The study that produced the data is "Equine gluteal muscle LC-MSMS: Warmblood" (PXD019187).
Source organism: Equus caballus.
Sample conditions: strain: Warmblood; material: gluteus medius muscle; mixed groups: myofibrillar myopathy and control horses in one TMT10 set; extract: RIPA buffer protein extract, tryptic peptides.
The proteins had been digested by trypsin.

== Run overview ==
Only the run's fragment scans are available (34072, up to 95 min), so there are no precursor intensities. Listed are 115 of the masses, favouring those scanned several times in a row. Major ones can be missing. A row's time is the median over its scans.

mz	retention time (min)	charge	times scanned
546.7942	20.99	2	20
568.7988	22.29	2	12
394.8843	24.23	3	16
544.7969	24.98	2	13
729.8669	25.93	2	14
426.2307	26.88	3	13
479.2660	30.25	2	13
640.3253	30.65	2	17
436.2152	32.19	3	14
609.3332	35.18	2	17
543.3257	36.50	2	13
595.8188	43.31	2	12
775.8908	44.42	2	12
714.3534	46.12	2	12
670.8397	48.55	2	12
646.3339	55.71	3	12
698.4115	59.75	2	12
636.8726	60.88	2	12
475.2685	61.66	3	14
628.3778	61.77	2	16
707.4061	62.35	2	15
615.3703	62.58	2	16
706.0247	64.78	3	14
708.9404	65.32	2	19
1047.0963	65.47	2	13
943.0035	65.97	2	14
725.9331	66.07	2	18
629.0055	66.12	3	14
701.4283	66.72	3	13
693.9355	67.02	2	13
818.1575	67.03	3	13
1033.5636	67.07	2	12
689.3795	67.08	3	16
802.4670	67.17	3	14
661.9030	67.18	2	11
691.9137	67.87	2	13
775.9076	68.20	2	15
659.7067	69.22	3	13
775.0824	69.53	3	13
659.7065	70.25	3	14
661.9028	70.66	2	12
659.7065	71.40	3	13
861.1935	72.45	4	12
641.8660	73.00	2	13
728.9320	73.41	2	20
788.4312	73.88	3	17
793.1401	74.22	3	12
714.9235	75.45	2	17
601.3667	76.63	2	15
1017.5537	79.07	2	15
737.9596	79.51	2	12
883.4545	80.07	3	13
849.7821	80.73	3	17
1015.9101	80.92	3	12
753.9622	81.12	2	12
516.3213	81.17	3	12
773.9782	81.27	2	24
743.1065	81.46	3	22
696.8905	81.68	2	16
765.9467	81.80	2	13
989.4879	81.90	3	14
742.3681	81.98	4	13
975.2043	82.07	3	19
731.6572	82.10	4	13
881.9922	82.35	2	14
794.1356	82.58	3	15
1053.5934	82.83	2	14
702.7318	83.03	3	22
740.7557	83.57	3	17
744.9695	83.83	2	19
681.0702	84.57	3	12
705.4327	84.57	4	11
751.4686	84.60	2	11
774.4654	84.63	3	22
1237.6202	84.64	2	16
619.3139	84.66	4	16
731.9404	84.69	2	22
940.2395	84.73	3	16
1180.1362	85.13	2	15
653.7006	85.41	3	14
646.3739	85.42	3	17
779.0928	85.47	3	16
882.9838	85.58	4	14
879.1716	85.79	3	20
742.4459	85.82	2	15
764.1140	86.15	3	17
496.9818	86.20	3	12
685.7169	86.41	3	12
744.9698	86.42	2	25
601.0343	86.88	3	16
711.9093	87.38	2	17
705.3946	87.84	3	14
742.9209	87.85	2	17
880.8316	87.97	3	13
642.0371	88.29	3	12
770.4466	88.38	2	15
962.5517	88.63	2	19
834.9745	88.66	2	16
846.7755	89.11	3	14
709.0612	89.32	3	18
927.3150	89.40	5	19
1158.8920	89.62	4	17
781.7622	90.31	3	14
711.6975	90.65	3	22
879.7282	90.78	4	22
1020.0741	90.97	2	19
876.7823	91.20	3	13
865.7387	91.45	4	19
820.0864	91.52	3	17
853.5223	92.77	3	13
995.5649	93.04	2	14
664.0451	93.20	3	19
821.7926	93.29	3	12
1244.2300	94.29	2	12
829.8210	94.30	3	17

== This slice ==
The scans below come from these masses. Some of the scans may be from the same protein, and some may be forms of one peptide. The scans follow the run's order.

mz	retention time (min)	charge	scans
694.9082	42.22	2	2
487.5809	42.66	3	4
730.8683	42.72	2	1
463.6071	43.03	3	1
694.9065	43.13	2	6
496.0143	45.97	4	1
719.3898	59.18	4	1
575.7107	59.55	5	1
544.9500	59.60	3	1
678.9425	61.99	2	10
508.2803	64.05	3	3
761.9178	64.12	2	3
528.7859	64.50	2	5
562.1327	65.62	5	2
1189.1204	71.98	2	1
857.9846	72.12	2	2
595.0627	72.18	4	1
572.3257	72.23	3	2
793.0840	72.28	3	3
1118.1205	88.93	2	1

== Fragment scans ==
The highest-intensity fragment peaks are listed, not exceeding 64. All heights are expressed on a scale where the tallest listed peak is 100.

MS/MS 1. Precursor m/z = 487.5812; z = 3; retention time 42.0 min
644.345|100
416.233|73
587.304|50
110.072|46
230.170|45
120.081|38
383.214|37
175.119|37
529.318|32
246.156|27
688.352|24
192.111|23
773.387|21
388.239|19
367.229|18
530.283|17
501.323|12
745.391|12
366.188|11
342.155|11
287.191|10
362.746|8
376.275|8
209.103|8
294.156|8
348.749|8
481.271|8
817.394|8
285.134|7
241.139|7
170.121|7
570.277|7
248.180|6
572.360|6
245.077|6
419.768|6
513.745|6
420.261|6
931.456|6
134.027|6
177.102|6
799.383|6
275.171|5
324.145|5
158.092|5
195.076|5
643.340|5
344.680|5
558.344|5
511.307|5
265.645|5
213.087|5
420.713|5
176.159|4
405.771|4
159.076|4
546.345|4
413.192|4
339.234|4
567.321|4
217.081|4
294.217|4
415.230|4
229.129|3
Match: [+229.1629]-GELDETGFHAR (confidence 99%)
From: Myomesin-1 (MYOM1, A0A9L0SLX0)
Fragment assignments:
- imm(H), 110.072
- imm(F), 120.081
- y1-NH3, 158.092
- int. TG, 159.076
- y1, 175.119
- y3²⁺, 192.111
- int. HA, 209.103
- int. DE-CO, 217.081
- y2-NH3, 229.129
- cleaved tag, 230.170
- int. DE, 245.077
- y2, 246.156
- y4²⁺, 265.645
- int. FH, 285.134
- b1, 287.191
- y5²⁺, 294.156
- int. GFH, 342.155
- y6²⁺, 344.680
- y3-NH3, 366.188
- y3, 383.214
- a2, 388.239
- int. GFHA, 413.192
- b2, 416.233
- a3, 501.323
- b3-H2O, 511.307
- b3, 529.318
- y4, 530.283
- y5-NH3, 570.277
- y5, 587.304
- b4, 644.345
- y6, 688.352
- a5, 745.391
- b5, 773.387
- y7-H2O, 799.383
- y7, 817.394
- b7, 931.456

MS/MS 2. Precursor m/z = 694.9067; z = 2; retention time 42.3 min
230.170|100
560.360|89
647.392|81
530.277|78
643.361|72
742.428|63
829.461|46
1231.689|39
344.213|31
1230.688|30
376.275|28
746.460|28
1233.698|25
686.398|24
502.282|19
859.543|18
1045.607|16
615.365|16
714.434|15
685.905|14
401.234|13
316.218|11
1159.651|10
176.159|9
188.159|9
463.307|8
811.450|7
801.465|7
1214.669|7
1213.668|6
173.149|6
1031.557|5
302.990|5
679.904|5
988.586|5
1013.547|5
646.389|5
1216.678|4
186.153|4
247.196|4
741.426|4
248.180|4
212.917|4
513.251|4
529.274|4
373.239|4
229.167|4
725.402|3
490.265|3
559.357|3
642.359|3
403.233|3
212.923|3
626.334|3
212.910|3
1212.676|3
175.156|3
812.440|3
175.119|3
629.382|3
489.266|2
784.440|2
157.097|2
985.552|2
Match: [+229.1629]-NGELVSPSK[+229.1629] (confidence 99%)
From: Myomesin-1 (MYOM1, A0A9L0SLX0)
Fragment assignments:
- cleaved tag, 230.170
- a1, 316.218
- b1, 344.213
- a2, 373.239
- y1, 376.275
- b2, 401.234
- y2, 463.307
- a3, 502.282
- b3-NH3, 513.251
- b3, 530.277
- y3, 560.360
- a4, 615.365
- b4-NH3, 626.334
- y4-H2O, 629.382
- b4, 643.361
- y4, 647.392
- precursor-H2O²⁺, 685.905
- precursor-NH3²⁺, 686.398
- a5, 714.434
- b5-NH3, 725.402
- b5, 742.428
- y5, 746.460
- a6, 801.465
- b6-H2O, 811.450
- b6-NH3, 812.440
- b6, 829.461
- y6, 859.543
- a8, 985.552
- y7, 988.586
- b8, 1013.547
- y8, 1045.607

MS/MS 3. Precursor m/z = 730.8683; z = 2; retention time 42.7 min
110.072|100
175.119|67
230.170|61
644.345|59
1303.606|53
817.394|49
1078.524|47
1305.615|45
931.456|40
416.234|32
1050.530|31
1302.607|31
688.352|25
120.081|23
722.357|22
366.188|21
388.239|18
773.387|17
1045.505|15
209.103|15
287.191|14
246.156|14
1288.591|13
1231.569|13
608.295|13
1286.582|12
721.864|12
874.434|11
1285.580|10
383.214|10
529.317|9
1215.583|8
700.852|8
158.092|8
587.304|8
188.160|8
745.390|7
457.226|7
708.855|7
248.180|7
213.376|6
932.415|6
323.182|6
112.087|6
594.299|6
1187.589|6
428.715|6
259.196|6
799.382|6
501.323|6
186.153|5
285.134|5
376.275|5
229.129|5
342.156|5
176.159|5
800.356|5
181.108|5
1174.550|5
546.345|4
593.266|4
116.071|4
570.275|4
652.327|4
The same neutral mass as scan 1, at another charge. The peaks in common include scan 1's b5, b7, y1, y2, y3, y5, y6 and y7.
Match: [+229.1629]-GELDETGFHAR (confidence 99%)
From: Myomesin-1 (MYOM1, A0A9L0SLX0)
Fragment assignments:
- imm(H), 110.072
- imm(R-NH3), 112.087
- imm(F), 120.081
- y1-NH3, 158.092
- y1, 175.119
- int. HA-CO, 181.108
- int. HA, 209.103
- y2-NH3, 229.129
- cleaved tag, 230.170
- y2, 246.156
- a1, 259.196
- int. FH, 285.134
- b1, 287.191
- int. GFH, 342.156
- y3-NH3, 366.188
- y3, 383.214
- a2, 388.239
- b2, 416.234
- a3, 501.323
- b3, 529.317
- y5-NH3, 570.275
- y5, 587.304
- b9²⁺, 608.295
- b4, 644.345
- y6, 688.352
- precursor-H2O²⁺, 721.864
- precursor-NH3²⁺, 722.357
- a5, 745.390
- b5, 773.387
- y7-H2O, 799.382
- y7, 817.394
- b6, 874.434
- b7, 931.456
- y8, 932.415
- y9, 1045.505
- a8, 1050.530
- b8, 1078.524
- y10, 1174.550
- a9, 1187.589
- b9, 1215.583

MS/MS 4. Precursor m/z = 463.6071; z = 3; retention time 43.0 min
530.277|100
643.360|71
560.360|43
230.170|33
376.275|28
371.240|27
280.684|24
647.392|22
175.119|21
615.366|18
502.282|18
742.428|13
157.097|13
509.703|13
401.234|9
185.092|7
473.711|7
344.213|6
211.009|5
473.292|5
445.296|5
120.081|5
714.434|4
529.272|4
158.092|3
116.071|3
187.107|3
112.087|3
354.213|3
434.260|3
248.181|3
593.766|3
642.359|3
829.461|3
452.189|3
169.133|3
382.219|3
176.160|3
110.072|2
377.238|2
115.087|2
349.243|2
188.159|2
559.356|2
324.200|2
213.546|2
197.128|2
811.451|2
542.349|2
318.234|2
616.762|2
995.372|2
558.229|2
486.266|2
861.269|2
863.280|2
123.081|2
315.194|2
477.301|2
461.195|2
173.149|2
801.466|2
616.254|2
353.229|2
Same neutral mass as scan 2, at another charge. The peaks in common include that scan's b2, b3, b4, b5, b6, y1, y3 and y4.
Match: [+229.1629]-NGELVSPSK[+229.1629] (confidence 99%)
From: Myomesin-1 (MYOM1, A0A9L0SLX0)
Fragment assignments:
- int. SP-CO, 157.097
- int. SP, 185.092
- int. VS, 187.107
- cleaved tag, 230.170
- y3²⁺, 280.684
- y4-H2O²⁺, 315.194
- y4²⁺, 324.200
- b1, 344.213
- y1, 376.275
- b2, 401.234
- y2-H2O, 445.296
- a3, 502.282
- b3, 530.277
- y3-H2O, 542.349
- y3, 560.360
- a4, 615.366
- b4, 643.360
- y4, 647.392
- a5, 714.434
- b5, 742.428
- a6, 801.466
- b6-H2O, 811.451
- b6, 829.461

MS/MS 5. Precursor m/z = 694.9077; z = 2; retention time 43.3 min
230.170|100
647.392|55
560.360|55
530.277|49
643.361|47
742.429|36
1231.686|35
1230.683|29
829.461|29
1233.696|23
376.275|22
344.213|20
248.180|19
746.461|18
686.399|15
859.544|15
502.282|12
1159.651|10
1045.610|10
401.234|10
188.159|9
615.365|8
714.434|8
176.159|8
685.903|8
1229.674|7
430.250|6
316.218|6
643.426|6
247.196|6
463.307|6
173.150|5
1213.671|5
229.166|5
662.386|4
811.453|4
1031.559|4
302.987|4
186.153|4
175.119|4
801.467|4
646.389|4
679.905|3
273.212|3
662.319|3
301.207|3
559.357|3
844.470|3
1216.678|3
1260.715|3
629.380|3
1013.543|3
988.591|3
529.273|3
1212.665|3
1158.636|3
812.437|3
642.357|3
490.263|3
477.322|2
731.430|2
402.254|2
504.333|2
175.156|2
The same neutral mass as scan 4, in a different charge state and at about the same time. Recurring here: that scan's b2, b3, b4, b5, b6, y1, y3 and y4.
Match: [+229.1629]-NGELVSPSK[+229.1629] (confidence 99%)
From: Myomesin-1 (MYOM1, A0A9L0SLX0)
Fragment assignments:
- cleaved tag, 230.170
- a1, 316.218
- b1, 344.213
- y1, 376.275
- b2, 401.234
- y2, 463.307
- a3, 502.282
- b3, 530.277
- y3, 560.360
- a4, 615.365
- y4-H2O, 629.380
- b4, 643.361
- y4, 647.392
- precursor-H2O²⁺, 685.903
- precursor-NH3²⁺, 686.399
- a5, 714.434
- b5, 742.429
- y5, 746.461
- a6, 801.467
- b6-H2O, 811.453
- b6-NH3, 812.437
- b6, 829.461
- y6, 859.544
- y7, 988.591
- b8, 1013.543
- y8, 1045.610

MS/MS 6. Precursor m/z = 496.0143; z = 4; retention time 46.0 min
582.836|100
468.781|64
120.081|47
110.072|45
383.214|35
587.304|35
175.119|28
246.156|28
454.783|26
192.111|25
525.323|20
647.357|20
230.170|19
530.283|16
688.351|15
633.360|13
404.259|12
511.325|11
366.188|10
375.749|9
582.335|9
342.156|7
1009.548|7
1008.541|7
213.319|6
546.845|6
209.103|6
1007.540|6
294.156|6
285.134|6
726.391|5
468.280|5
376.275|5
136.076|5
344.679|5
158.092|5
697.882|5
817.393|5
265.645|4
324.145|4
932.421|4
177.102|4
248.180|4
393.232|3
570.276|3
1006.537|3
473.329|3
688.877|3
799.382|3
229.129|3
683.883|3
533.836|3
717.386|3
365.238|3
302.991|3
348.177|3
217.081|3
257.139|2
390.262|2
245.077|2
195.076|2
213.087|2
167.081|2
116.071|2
Compared with scan 3, the neutral mass is about 520.31 Da heavier. The peaks in common include scan 3's y1, y2, y3, y5, y6, y7 and y8.
Match: [+229.1629]-YK[+229.1629]GELDETGFHAR (confidence 99%)
From: Myomesin-1 (MYOM1, A0A9L0SLX0)
Fragment assignments:
- imm(H), 110.072
- imm(F), 120.081
- imm(Y), 136.076
- y1-NH3, 158.092
- y1, 175.119
- y3²⁺, 192.111
- int. HA, 209.103
- int. DE-CO, 217.081
- y2-NH3, 229.129
- cleaved tag, 230.170
- int. DE, 245.077
- y2, 246.156
- int. FH-CO, 257.139
- y4²⁺, 265.645
- int. FH, 285.134
- y5²⁺, 294.156
- int. GFH, 342.156
- y6²⁺, 344.679
- a1, 365.238
- y3-NH3, 366.188
- b2²⁺, 375.749
- y3, 383.214
- b1, 393.232
- b3²⁺, 404.259
- b4²⁺, 468.781
- b5²⁺, 525.323
- y4, 530.283
- y5-NH3, 570.276
- b6²⁺, 582.836
- y5, 587.304
- b7²⁺, 647.357
- y6, 688.351
- b8-H2O²⁺, 688.877
- b8²⁺, 697.882
- b9-H2O²⁺, 717.386
- b9²⁺, 726.391
- y7-H2O, 799.382
- y7, 817.393
- y8, 932.421

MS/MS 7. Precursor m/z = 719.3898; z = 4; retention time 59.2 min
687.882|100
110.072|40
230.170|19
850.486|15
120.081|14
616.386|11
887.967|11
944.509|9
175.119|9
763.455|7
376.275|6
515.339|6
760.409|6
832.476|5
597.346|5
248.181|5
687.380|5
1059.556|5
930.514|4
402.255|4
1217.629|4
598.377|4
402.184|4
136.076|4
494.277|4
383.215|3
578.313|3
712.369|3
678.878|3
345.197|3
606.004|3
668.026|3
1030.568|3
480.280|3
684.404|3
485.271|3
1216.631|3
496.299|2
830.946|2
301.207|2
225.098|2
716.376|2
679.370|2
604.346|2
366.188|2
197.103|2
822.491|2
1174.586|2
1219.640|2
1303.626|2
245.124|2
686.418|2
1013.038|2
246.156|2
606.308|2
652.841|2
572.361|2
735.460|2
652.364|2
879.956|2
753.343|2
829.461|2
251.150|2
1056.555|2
Match: [+229.1629]-ATLTFSHLNK[+229.1629]EDEGLYTIHAR (confidence 99%)
From: Myomesin-1 (MYOM1, A0A9L0SLX0)
Fragment assignments:
- imm(H), 110.072
- imm(F), 120.081
- imm(Y), 136.076
- y1, 175.119
- int. SH-CO, 197.103
- int. SH, 225.098
- cleaved tag, 230.170
- y2, 246.156
- int. HL, 251.150
- b1, 301.207
- y3-NH3, 366.188
- y3, 383.215
- b2, 402.255
- b7-H2O²⁺, 485.271
- b7²⁺, 494.277
- y4, 496.299
- b3, 515.339
- y5, 597.346
- b4-H2O, 598.377
- b12³⁺, 606.004
- b4, 616.386
- b14³⁺, 668.026
- int. NK[+229.1629]ED, 716.376
- a5, 735.460
- y6, 760.409
- b5, 763.455
- a6, 822.491
- y12²⁺, 830.946
- b6-H2O, 832.476
- b6, 850.486
- y13²⁺, 887.967
- y8, 930.514
- y14²⁺, 944.509
- y15²⁺, 1013.038
- y16²⁺, 1056.555
- y9, 1059.556
- y10, 1174.586
- y11, 1303.626

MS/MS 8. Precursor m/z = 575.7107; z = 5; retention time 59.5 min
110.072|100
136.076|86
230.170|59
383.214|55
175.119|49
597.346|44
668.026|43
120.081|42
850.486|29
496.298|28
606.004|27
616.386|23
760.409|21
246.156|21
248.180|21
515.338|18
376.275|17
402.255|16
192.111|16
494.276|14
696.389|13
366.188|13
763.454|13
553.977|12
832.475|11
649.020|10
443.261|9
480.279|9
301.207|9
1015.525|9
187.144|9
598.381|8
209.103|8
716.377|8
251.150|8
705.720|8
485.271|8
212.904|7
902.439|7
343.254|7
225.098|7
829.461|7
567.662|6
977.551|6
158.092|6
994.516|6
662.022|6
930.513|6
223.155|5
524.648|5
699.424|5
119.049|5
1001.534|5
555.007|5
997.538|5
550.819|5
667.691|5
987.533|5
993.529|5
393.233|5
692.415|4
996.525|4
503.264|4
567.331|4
The same neutral mass as scan 7, in a different charge state and at about the same time. Recurring here: scan 7's b14³⁺, y1, y2, y3, y4, y5, y6 and y8.
Match: [+229.1629]-ATLTFSHLNK[+229.1629]EDEGLYTIHAR (confidence 99%)
From: Myomesin-1 (MYOM1, A0A9L0SLX0)
Fragment assignments:
- imm(H), 110.072
- imm(F), 120.081
- imm(Y), 136.076
- y1-NH3, 158.092
- y1, 175.119
- y3²⁺, 192.111
- int. HA, 209.103
- int. HL-CO, 223.155
- int. SH, 225.098
- cleaved tag, 230.170
- y2, 246.156
- int. HL, 251.150
- b1, 301.207
- y3-NH3, 366.188
- y3, 383.214
- b2, 402.255
- b7-H2O²⁺, 485.271
- b7²⁺, 494.276
- y4, 496.298
- b3, 515.338
- b10³⁺, 524.648
- b8²⁺, 550.819
- b11³⁺, 567.662
- y5, 597.346
- b4-H2O, 598.381
- b12³⁺, 606.004
- b4, 616.386
- b13³⁺, 649.020
- b14³⁺, 668.026
- b15³⁺, 705.720
- int. NK[+229.1629]ED, 716.377
- y6, 760.409
- b5, 763.454
- b6-H2O, 832.475
- b6, 850.486
- y8, 930.513
- b14²⁺, 1001.534

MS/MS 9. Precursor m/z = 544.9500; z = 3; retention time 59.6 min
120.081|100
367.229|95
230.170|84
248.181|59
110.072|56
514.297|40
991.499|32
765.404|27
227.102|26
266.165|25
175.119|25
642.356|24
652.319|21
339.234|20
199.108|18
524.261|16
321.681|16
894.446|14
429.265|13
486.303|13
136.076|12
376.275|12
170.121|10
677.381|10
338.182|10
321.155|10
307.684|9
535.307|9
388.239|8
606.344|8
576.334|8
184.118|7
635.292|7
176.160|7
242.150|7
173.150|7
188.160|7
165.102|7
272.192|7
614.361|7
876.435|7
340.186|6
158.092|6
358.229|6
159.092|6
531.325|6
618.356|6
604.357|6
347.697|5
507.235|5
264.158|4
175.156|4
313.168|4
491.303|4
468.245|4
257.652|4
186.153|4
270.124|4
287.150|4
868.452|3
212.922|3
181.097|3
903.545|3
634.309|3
Match: [+229.1629]-HFQPEIQWYR (confidence 99%)
From: Myomesin-1 (MYOM1, A0A9L0SLX0)
Fragment assignments:
- imm(H), 110.072
- imm(F), 120.081
- imm(Y), 136.076
- y1-NH3, 158.092
- imm(W), 159.092
- y1, 175.119
- b1²⁺, 184.118
- int. PE-CO, 199.108
- int. PE, 227.102
- cleaved tag, 230.170
- int. IQ, 242.150
- b2²⁺, 257.652
- b3-NH3²⁺, 313.168
- y2-NH3, 321.155
- b3²⁺, 321.681
- y2, 338.182
- a1, 339.234
- int. PEI, 340.186
- b1, 367.229
- int. QPEI, 468.245
- a2, 486.303
- y3-NH3, 507.235
- b2, 514.297
- y3, 524.261
- a3, 614.361
- y4-H2O, 634.309
- y4-NH3, 635.292
- b3, 642.356
- y4, 652.319
- y5, 765.404
- b5, 868.452
- y6-H2O, 876.435
- y6, 894.446
- y7, 991.499

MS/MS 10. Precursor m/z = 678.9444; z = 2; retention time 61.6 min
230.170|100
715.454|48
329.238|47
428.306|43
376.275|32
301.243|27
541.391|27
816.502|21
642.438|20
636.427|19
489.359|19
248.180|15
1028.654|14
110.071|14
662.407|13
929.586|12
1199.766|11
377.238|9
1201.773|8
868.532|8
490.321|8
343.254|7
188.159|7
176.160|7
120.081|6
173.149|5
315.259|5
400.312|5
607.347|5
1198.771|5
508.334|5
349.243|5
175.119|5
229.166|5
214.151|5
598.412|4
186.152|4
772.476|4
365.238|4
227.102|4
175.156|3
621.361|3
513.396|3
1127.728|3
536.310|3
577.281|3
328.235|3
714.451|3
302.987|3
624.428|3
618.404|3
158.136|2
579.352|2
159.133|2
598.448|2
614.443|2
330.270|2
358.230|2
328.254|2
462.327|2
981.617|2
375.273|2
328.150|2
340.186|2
Match: [+229.1629]-VVITPEIK[+229.1629] (confidence 99%)
From: Myomesin-1 (MYOM1, A0A9L0SLX0)
Fragment assignments:
- int. PE, 227.102
- cleaved tag, 230.170
- a1, 301.243
- int. TPE, 328.150
- b1, 329.238
- int. PEI, 340.186
- y4²⁺, 358.230
- y1, 376.275
- a2, 400.312
- b2, 428.306
- y2, 489.359
- a3, 513.396
- b3, 541.391
- a4, 614.443
- y3, 618.404
- b4-H2O, 624.428
- b4, 642.438
- y4, 715.454
- y5, 816.502
- b6, 868.532
- y6, 929.586
- b7, 981.617
- y7, 1028.654

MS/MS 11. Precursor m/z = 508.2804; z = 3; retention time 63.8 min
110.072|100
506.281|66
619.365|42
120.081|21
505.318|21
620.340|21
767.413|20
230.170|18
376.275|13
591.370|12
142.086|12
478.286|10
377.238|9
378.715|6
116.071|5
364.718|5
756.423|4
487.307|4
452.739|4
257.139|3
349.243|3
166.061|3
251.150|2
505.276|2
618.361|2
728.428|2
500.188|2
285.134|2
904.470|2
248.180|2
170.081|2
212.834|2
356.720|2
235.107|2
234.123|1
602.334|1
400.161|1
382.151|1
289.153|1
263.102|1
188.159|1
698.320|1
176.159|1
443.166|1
Match: [+229.1629]-FEIHFDEK[+229.1629] (confidence 99%)
From: Myomesin-1 (MYOM1, A0A9L0SLX0)
Fragment assignments:
- imm(H), 110.072
- imm(F), 120.081
- cleaved tag, 230.170
- int. FD-CO, 235.107
- int. IH, 251.150
- int. HF-CO, 257.139
- int. FD, 263.102
- int. HF, 285.134
- a1, 349.243
- y1, 376.275
- b1, 377.238
- b4²⁺, 378.715
- int. HFD, 400.161
- y5²⁺, 452.739
- a2, 478.286
- y2-H2O, 487.307
- y2, 505.318
- b2, 506.281
- a3, 591.370
- y3-H2O, 602.334
- b3, 619.365
- y3, 620.340
- a4, 728.428
- b4, 756.423
- y4, 767.413
- y5, 904.470

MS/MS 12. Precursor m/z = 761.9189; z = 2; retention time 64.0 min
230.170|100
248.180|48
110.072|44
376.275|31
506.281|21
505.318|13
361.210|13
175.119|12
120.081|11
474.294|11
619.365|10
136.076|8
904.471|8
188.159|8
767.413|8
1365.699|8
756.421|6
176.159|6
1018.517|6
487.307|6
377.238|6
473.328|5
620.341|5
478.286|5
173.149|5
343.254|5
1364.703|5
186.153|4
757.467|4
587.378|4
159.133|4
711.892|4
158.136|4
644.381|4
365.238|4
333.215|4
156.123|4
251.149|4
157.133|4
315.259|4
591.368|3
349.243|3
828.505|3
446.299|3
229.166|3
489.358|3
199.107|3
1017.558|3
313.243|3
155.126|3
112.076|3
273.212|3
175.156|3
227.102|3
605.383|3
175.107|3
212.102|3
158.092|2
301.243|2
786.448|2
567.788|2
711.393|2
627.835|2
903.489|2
Same neutral mass as scan 11, at another charge and at about the same time. Shared peaks include that scan's b2, b3, b4, y1, y2, y3, y4 and y5.
Match: [+229.1629]-FEIHFDEK[+229.1629] (confidence 99%)
From: Myomesin-1 (MYOM1, A0A9L0SLX0)
Fragment assignments:
- imm(H), 110.072
- imm(F), 120.081
- cleaved tag, 230.170
- a1, 349.243
- y1, 376.275
- b1, 377.238
- a2, 478.286
- y2-H2O, 487.307
- y2, 505.318
- b2, 506.281
- a3, 591.368
- b3, 619.365
- y3, 620.341
- b4, 756.421
- y4, 767.413
- b5, 903.489
- y5, 904.471
- y6, 1017.558
- b6, 1018.517

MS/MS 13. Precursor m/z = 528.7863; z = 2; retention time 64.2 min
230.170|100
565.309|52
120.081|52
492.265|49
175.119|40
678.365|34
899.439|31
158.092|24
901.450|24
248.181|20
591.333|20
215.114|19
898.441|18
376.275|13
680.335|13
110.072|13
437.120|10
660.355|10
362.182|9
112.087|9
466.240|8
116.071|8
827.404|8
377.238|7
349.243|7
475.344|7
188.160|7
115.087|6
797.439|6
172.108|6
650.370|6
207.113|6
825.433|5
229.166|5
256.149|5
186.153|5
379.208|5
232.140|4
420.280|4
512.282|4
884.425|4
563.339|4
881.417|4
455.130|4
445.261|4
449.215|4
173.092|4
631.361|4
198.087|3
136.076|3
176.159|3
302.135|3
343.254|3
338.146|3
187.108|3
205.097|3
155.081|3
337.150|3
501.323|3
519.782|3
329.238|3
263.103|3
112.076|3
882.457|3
Match: [+229.1629]-FDVSFGR (confidence 99%)
From: Myomesin-1 (MYOM1, A0A9L0SLX0)
Fragment assignments:
- imm(R-NH3), 112.087
- imm(F), 120.081
- y1-NH3, 158.092
- y1, 175.119
- int. VS, 187.108
- int. FG, 205.097
- y2-NH3, 215.114
- cleaved tag, 230.170
- y2, 232.140
- int. DVS, 302.135
- a1, 349.243
- y3-NH3, 362.182
- b1, 377.238
- y3, 379.208
- y4-NH3, 449.215
- y4, 466.240
- b2, 492.265
- precursor-H2O²⁺, 519.782
- a3, 563.339
- y5, 565.309
- b3, 591.333
- a4, 650.370
- b4-H2O, 660.355
- b4, 678.365
- y6, 680.335
- a5, 797.439
- b5, 825.433
- b6, 882.457

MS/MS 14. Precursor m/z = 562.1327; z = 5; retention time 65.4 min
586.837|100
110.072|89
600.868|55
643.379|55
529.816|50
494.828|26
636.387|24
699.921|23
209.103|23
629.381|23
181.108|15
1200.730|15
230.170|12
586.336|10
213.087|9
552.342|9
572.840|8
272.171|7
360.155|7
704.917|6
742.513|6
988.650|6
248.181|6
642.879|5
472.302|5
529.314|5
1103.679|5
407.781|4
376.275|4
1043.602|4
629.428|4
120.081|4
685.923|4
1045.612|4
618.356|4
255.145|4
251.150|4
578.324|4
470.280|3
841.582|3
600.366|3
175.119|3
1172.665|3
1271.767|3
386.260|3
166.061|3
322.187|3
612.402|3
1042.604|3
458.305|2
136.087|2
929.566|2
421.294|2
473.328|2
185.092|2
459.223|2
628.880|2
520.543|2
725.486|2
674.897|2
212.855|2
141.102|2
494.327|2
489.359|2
Match: [+229.1629]-K[+229.1629]LNEDNLLHAPDFVIK[+229.1629]PR (confidence 99%)
From: Myomesin-1 (MYOM1, A0A9L0SLX0)
Fragment assignments:
- imm(H), 110.072
- imm(F), 120.081
- y1, 175.119
- int. HA-CO, 181.108
- int. PD-CO, 185.092
- int. HA, 209.103
- int. PD, 213.087
- cleaved tag, 230.170
- int. LH, 251.150
- y2-NH3, 255.145
- y2, 272.171
- int. LHA, 322.187
- int. PDF, 360.155
- b3²⁺, 407.781
- y5²⁺, 421.294
- int. PDFV, 459.223
- y10³⁺, 470.280
- b4²⁺, 472.302
- y6²⁺, 494.828
- b5²⁺, 529.816
- y7²⁺, 552.342
- b6-NH3²⁺, 578.324
- b6²⁺, 586.837
- y8²⁺, 600.868
- y3-NH3, 612.402
- y3, 629.428
- y9²⁺, 636.387
- b7²⁺, 643.379
- b8²⁺, 699.921
- y10²⁺, 704.917
- y4-NH3, 725.486
- y4, 742.513
- y5, 841.582
- int. PDFVIK[+229.1629], 929.566
- y6, 988.650
- y7, 1103.679
- b6, 1172.665
- y8, 1200.730
- y9, 1271.767

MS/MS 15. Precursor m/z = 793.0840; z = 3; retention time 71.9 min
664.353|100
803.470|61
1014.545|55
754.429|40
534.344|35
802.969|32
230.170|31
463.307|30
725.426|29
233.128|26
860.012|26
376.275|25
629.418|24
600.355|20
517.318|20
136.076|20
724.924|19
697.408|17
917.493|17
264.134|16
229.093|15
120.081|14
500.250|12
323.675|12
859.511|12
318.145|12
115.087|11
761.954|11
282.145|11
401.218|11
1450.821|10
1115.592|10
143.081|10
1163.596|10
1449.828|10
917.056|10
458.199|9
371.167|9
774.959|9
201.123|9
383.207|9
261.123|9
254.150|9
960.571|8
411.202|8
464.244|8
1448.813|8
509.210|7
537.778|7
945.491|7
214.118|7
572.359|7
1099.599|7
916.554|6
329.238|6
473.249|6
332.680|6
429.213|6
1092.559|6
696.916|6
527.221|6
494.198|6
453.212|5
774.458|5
Match: [+229.1629]-VSTM[+15.9949]PPSFAVTPYGYASK[+229.1629] (confidence 99%)
From: Myomesin-1 (MYOM1, A0A9L0SLX0)
Fragment assignments:
- imm(F), 120.081
- imm(Y), 136.076
- int. VT, 201.123
- cleaved tag, 230.170
- int. PY-CO, 233.128
- int. PY, 261.123
- int. PPS-H2O, 264.134
- int. PPS, 282.145
- int. PYG, 318.145
- b1, 329.238
- y1, 376.275
- int. PPSF, 429.213
- y2, 463.307
- int. PPSFA, 500.250
- b3, 517.318
- y3, 534.344
- b4-CH4SO, 600.355
- b4, 664.353
- y4, 697.408
- y5, 754.429
- y6, 917.493
- b7, 945.491
- y7, 1014.545
- b8, 1092.559
- b9-CH4SO, 1099.599
- y8, 1115.592
- b9, 1163.596

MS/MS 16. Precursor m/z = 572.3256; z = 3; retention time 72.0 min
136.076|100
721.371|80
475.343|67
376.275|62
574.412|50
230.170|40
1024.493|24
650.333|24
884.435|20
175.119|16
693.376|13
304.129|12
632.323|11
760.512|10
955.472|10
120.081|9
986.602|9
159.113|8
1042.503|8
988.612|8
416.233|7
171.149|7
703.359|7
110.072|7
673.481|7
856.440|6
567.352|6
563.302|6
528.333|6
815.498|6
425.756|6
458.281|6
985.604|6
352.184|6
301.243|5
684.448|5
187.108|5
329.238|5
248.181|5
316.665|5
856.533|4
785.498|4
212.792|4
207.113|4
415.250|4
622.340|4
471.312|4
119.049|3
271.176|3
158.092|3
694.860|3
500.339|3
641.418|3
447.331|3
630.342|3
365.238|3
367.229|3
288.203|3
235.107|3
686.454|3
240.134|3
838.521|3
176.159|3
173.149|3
Match: [+229.1629]-GEFSAYASVVVK[+229.1629] (confidence 99%)
From: Myomesin-1 (MYOM1, A0A9L0SLX0)
Fragment assignments:
- imm(F), 120.081
- imm(Y), 136.076
- int. SV-CO, 159.113
- int. SV, 187.108
- int. FS-CO, 207.113
- cleaved tag, 230.170
- int. FS, 235.107
- y1, 376.275
- b2, 416.233
- y2, 475.343
- b3, 563.302
- y3, 574.412
- a4, 622.340
- b4-H2O, 632.323
- b4, 650.333
- y4, 673.481
- a5, 693.376
- b5-H2O, 703.359
- b5, 721.371
- y5, 760.512
- a6, 856.440
- b6, 884.435
- b7, 955.472
- b8-H2O, 1024.493
- b8, 1042.503
Looks chimeric with: [+229.1629]-VEILTALR [z=2] - y1 175.119, y2 288.203, b2 458.281, b4 684.448, y6 686.454, b5 785.498, y7 815.498, b6 856.533

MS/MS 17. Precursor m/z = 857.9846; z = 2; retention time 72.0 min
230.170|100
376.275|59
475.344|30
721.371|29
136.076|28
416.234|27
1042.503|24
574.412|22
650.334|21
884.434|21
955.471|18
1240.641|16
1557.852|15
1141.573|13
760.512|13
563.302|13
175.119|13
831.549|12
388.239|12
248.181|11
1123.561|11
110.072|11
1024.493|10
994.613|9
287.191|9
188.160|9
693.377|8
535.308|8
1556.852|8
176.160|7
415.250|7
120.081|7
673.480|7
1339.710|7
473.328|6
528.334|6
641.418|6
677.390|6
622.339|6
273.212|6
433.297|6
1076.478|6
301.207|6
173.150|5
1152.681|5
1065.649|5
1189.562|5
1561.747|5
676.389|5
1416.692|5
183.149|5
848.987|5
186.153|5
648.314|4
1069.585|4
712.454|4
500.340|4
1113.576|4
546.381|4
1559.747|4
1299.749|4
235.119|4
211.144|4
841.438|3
Same neutral mass as scan 16, at another charge and at about the same time. Recurring here: scan 16's b6, b7, b8, y1, y2, y3, y4 and y5.
Match: [+229.1629]-GEFSAYASVVVK[+229.1629] (confidence 99%)
From: Myomesin-1 (MYOM1, A0A9L0SLX0)
Fragment assignments:
- imm(F), 120.081
- imm(Y), 136.076
- cleaved tag, 230.170
- b1, 287.191
- y1, 376.275
- a2, 388.239
- b2, 416.234
- y2, 475.344
- a3, 535.308
- b3, 563.302
- y3, 574.412
- a4, 622.339
- b4, 650.334
- y4, 673.480
- a5, 693.377
- b5, 721.371
- y5, 760.512
- y6, 831.549
- precursor-H2O²⁺, 848.987
- b6, 884.434
- b7, 955.471
- y7, 994.613
- b8-H2O, 1024.493
- b8, 1042.503
- y8, 1065.649
- a9, 1113.576
- b9-H2O, 1123.561
- b9, 1141.573
- y9, 1152.681
- b10, 1240.641
- y10, 1299.749
- b11, 1339.710
Looks chimeric with: [+229.1629]-ANLLANNEYYFR [z=2] - y1 175.119, b2 415.250, b3 528.334, b4 641.418, y4 648.314, b5 712.454, b8 1069.585, y8 1076.478, y9 1189.562, y11 1416.692

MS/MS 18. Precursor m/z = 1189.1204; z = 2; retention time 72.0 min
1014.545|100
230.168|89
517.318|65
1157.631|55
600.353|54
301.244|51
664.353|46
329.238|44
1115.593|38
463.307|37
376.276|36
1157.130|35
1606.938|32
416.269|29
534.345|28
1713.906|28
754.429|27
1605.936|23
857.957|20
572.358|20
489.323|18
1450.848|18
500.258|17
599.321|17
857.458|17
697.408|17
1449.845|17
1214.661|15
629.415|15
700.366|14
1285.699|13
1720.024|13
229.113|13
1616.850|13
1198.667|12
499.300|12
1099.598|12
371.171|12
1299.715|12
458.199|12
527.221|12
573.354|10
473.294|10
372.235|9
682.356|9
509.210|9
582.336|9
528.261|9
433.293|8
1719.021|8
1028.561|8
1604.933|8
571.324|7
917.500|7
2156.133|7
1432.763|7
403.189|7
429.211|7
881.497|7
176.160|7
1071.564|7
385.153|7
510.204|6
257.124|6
Same neutral mass as scan 15, at another charge and at about the same time. The peaks in common include that scan's y1, y2, y3, y4, y5, y6, y7 and y8.
Match: [+229.1629]-VSTM[+15.9949]PPSFAVTPYGYASK[+229.1629] (confidence 99%)
From: Myomesin-1 (MYOM1, A0A9L0SLX0)
Fragment assignments:
- cleaved tag, 230.168
- a1, 301.244
- b1, 329.238
- y1, 376.276
- b2, 416.269
- int. PPSF, 429.211
- y2, 463.307
- a3, 489.323
- b3, 517.318
- y3, 534.345
- y9-NH3²⁺, 599.321
- b4-CH4SO, 600.353
- b4, 664.353
- y4, 697.408
- y5, 754.429
- y14²⁺, 857.458
- y14²⁺ 13C, 857.957
- b7-CH4SO, 881.497
- y6, 917.500
- y7, 1014.545
- b8-CH4SO, 1028.561
- b9-CH4SO, 1099.598
- y8, 1115.593
- precursor-CH4SO²⁺, 1157.130
- precursor-CH4SO²⁺ 13C, 1157.631
- b10-CH4SO, 1198.667
- y9, 1214.661
- y10, 1285.699
- b11-CH4SO, 1299.715
- y11, 1432.763
- y13, 1616.850
- y14, 1713.906

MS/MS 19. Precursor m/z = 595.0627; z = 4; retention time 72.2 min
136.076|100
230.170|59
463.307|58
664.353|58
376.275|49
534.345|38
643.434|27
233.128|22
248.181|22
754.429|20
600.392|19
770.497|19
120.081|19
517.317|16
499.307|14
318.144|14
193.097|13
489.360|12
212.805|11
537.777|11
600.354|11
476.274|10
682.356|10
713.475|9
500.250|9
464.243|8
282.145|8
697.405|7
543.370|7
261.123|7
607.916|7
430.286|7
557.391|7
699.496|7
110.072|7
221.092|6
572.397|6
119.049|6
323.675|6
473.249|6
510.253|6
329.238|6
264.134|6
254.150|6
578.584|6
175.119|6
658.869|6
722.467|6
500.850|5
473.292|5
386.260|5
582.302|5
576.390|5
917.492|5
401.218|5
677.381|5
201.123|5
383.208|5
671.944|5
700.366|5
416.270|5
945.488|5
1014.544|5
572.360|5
The same neutral mass as scan 18, in a different charge state and at about the same time. Recurring here: scan 18's b4, y1, y2, y3, y4, y5, y6 and y7.
Match: [+229.1629]-VSTM[+15.9949]PPSFAVTPYGYASK[+229.1629] (confidence 99%)
From: Myomesin-1 (MYOM1, A0A9L0SLX0)
Fragment assignments:
- imm(F), 120.081
- imm(Y), 136.076
- int. YG-CO, 193.097
- int. VT, 201.123
- int. YG, 221.092
- cleaved tag, 230.170
- int. PY-CO, 233.128
- int. PY, 261.123
- int. PPS-H2O, 264.134
- int. PPS, 282.145
- int. PYG, 318.144
- b1, 329.238
- y1, 376.275
- b2, 416.270
- y2, 463.307
- b3-H2O, 499.307
- int. PPSFA, 500.250
- b3, 517.317
- y3, 534.345
- b4-CH4SO, 600.354
- b4, 664.353
- y4, 697.405
- y5, 754.429
- y6, 917.492
- b7, 945.488
- y7, 1014.544

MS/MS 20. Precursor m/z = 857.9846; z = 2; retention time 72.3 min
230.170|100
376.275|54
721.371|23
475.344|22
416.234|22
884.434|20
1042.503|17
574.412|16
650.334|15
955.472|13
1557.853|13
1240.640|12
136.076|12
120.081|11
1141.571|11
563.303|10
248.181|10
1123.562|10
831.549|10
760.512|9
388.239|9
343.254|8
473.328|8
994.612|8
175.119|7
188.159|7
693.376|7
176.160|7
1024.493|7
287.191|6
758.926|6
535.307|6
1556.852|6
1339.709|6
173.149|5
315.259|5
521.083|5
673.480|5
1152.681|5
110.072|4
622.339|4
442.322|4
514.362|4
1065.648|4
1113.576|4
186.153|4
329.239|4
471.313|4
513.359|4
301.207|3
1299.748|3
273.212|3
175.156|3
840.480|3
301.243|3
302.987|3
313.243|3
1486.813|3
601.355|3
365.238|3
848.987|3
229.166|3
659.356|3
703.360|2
Same precursor as scan 17 and at about the same time. The peaks in common include scan 17's y3, y4, y5, y6, y7, y8, y9 and y10.
Match: [+229.1629]-GEFSAYASVVVK[+229.1629] (confidence 99%)
From: Myomesin-1 (MYOM1, A0A9L0SLX0)
Fragment assignments:
- imm(F), 120.081
- imm(Y), 136.076
- cleaved tag, 230.170
- b1, 287.191
- y1, 376.275
- a2, 388.239
- b2, 416.234
- y2, 475.344
- a3, 535.307
- b3, 563.303
- y3, 574.412
- a4, 622.339
- b4, 650.334
- y4, 673.480
- a5, 693.376
- b5-H2O, 703.360
- b5, 721.371
- y5, 760.512
- y6, 831.549
- precursor-H2O²⁺, 848.987
- b6, 884.434
- b7, 955.472
- y7, 994.612
- b8-H2O, 1024.493
- b8, 1042.503
- y8, 1065.648
- a9, 1113.576
- b9-H2O, 1123.562
- b9, 1141.571
- y9, 1152.681
- b10, 1240.640
- y10, 1299.748
- b11, 1339.709

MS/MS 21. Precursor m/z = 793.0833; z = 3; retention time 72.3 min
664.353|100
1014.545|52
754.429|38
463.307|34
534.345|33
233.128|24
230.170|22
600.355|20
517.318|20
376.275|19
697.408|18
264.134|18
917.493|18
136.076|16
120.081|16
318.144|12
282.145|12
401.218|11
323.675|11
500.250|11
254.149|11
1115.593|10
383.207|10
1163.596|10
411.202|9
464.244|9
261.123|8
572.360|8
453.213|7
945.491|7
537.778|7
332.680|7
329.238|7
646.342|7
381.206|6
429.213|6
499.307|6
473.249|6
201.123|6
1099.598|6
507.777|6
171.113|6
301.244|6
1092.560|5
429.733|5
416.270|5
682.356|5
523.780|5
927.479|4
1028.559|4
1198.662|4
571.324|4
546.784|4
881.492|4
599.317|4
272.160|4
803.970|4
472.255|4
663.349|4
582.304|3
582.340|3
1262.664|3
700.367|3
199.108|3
The same neutral mass as scan 18, at another charge and at about the same time. The peaks in common include scan 18's y1, y2, y3, y4, y5, y6, y7 and y8.
Match: [+229.1629]-VSTM[+15.9949]PPSFAVTPYGYASK[+229.1629] (confidence 99%)
From: Myomesin-1 (MYOM1, A0A9L0SLX0)
Fragment assignments:
- imm(F), 120.081
- imm(Y), 136.076
- int. AV, 171.113
- int. TP, 199.108
- int. VT, 201.123
- cleaved tag, 230.170
- int. PY-CO, 233.128
- int. AVT-H2O, 254.149
- int. PY, 261.123
- int. PPS-H2O, 264.134
- int. AVT, 272.160
- int. PPS, 282.145
- a1, 301.244
- int. PYG, 318.144
- b1, 329.238
- y1, 376.275
- b2, 416.270
- int. PPSF, 429.213
- y2, 463.307
- b3-H2O, 499.307
- int. PPSFA, 500.250
- y7²⁺, 507.777
- b3, 517.318
- y3, 534.345
- y9-NH3²⁺, 599.317
- b4-CH4SO, 600.355
- b4-H2O, 646.342
- b4, 664.353
- y4, 697.408
- y5, 754.429
- b7-CH4SO, 881.492
- y6, 917.493
- b7-H2O, 927.479
- b7, 945.491
- y7, 1014.545
- b8-CH4SO, 1028.559
- b8, 1092.560
- b9-CH4SO, 1099.598
- y8, 1115.593
- b9, 1163.596
- b10-CH4SO, 1198.662
- b10, 1262.664

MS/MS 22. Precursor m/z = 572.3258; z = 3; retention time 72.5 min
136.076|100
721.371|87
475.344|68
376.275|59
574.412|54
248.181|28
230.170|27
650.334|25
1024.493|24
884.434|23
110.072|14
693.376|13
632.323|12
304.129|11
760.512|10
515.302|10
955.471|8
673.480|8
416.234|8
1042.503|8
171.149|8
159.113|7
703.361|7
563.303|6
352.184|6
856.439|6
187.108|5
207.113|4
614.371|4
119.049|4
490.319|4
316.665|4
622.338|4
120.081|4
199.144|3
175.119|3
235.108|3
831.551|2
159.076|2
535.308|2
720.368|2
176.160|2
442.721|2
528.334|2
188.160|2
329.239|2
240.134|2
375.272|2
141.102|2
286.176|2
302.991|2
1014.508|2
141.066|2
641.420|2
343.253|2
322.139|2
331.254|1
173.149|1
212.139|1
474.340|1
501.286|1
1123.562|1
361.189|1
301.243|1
Same precursor as scan 16. Shared peaks include scan 16's b6, b7, b8, y1, y2, y3, y4 and y5.
Match: [+229.1629]-GEFSAYASVVVK[+229.1629] (confidence 99%)
From: Myomesin-1 (MYOM1, A0A9L0SLX0)
Fragment assignments:
- imm(F), 120.081
- imm(Y), 136.076
- int. SA-H2O, 141.066
- int. SA, 159.076
- int. SV-CO, 159.113
- int. VV-CO, 171.149
- int. SV, 187.108
- int. VV, 199.144
- int. FS-CO, 207.113
- cleaved tag, 230.170
- int. FS, 235.108
- int. SVV, 286.176
- int. SAY-H2O, 304.129
- int. SAY, 322.139
- y1, 376.275
- b2, 416.234
- y2, 475.344
- a3, 535.308
- b3, 563.303
- y3, 574.412
- a4, 622.338
- b4-H2O, 632.323
- b4, 650.334
- y4, 673.480
- a5, 693.376
- b5-H2O, 703.361
- b5, 721.371
- y5, 760.512
- y6, 831.551
- a6, 856.439
- b6, 884.434
- b7, 955.471
- a8, 1014.508
- b8-H2O, 1024.493
- b8, 1042.503
- b9-H2O, 1123.562

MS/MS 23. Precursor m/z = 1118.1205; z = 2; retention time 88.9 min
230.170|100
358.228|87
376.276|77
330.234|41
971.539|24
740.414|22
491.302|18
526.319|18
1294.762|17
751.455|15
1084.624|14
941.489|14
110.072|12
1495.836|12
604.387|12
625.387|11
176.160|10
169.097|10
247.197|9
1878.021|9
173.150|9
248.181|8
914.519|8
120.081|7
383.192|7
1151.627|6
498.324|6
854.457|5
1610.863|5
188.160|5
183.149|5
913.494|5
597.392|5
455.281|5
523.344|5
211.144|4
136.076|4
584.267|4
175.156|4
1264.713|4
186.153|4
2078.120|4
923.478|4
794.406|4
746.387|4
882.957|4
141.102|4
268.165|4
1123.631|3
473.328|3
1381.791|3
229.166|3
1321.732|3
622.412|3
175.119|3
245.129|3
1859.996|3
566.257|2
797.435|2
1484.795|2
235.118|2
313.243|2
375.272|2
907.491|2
Match: [+229.1629]-QPAVDGGSPILGYFIDK[+229.1629] (confidence 99%)
From: Myomesin-1 (MYOM1, A0A9L0SLX0)
Fragment assignments:
- imm(F), 120.081
- imm(Y), 136.076
- int. PA-CO, 141.102
- int. PA, 169.097
- int. PI-CO, 183.149
- int. PI, 211.144
- cleaved tag, 230.170
- int. PAV, 268.165
- a1, 330.234
- b1, 358.228
- y1, 376.276
- int. PAVD, 383.192
- b2, 455.281
- y2, 491.302
- a3, 498.324
- b3, 526.319
- a4, 597.392
- y3, 604.387
- b4, 625.387
- b5, 740.414
- y4, 751.455
- b6, 797.435
- b7, 854.457
- a8, 913.494
- y5, 914.519
- b8-H2O, 923.478
- b8, 941.489
- y6, 971.539
- y7, 1084.624
- a10, 1123.631
- b10, 1151.627
- b11, 1264.713
- y9, 1294.762
- b12, 1321.732
- y10, 1381.791
- b13, 1484.795
- y12, 1495.836
- y13, 1610.863
- y16, 1878.021

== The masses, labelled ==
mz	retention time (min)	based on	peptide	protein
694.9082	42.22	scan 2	[+229.1629]-NGELVSPSK[+229.1629]	MYOM1
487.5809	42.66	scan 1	[+229.1629]-GELDETGFHAR	MYOM1
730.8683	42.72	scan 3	[+229.1629]-GELDETGFHAR	MYOM1
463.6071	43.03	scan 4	[+229.1629]-NGELVSPSK[+229.1629]	MYOM1
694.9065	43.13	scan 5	[+229.1629]-NGELVSPSK[+229.1629]	MYOM1
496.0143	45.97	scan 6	[+229.1629]-YK[+229.1629]GELDETGFHAR	MYOM1
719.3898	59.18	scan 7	[+229.1629]-ATLTFSHLNK[+229.1629]EDEGLYTIHAR	MYOM1
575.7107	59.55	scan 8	[+229.1629]-ATLTFSHLNK[+229.1629]EDEGLYTIHAR	MYOM1
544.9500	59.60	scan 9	[+229.1629]-HFQPEIQWYR	MYOM1
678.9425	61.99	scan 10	[+229.1629]-VVITPEIK[+229.1629]	MYOM1
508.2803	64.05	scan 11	[+229.1629]-FEIHFDEK[+229.1629]	MYOM1
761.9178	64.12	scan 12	[+229.1629]-FEIHFDEK[+229.1629]	MYOM1
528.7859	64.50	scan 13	[+229.1629]-FDVSFGR	MYOM1
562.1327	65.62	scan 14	[+229.1629]-K[+229.1629]LNEDNLLHAPDFVIK[+229.1629]PR	MYOM1
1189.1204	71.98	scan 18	[+229.1629]-VSTM[+15.9949]PPSFAVTPYGYASK[+229.1629]	MYOM1
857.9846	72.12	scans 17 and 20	[+229.1629]-GEFSAYASVVVK[+229.1629]	MYOM1
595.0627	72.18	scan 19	[+229.1629]-VSTM[+15.9949]PPSFAVTPYGYASK[+229.1629]	MYOM1
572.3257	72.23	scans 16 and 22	[+229.1629]-GEFSAYASVVVK[+229.1629]	MYOM1
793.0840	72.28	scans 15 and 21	[+229.1629]-VSTM[+15.9949]PPSFAVTPYGYASK[+229.1629]	MYOM1
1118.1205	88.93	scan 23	[+229.1629]-QPAVDGGSPILGYFIDK[+229.1629]	MYOM1

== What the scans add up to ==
- Scans 1, 2, 3, 4, 5, 6, 7, 8, 9, 10, 11, 12, 13, 14, 15, 16, 17, 18, 19, 20, 21, 22 and 23: 12 peptides of Myomesin-1 (MYOM1, A0A9L0SLX0). These scans cover residues 276-293, 368-379, 381-426, 437-463, 474-494 and 541-557 of its 1693 residues.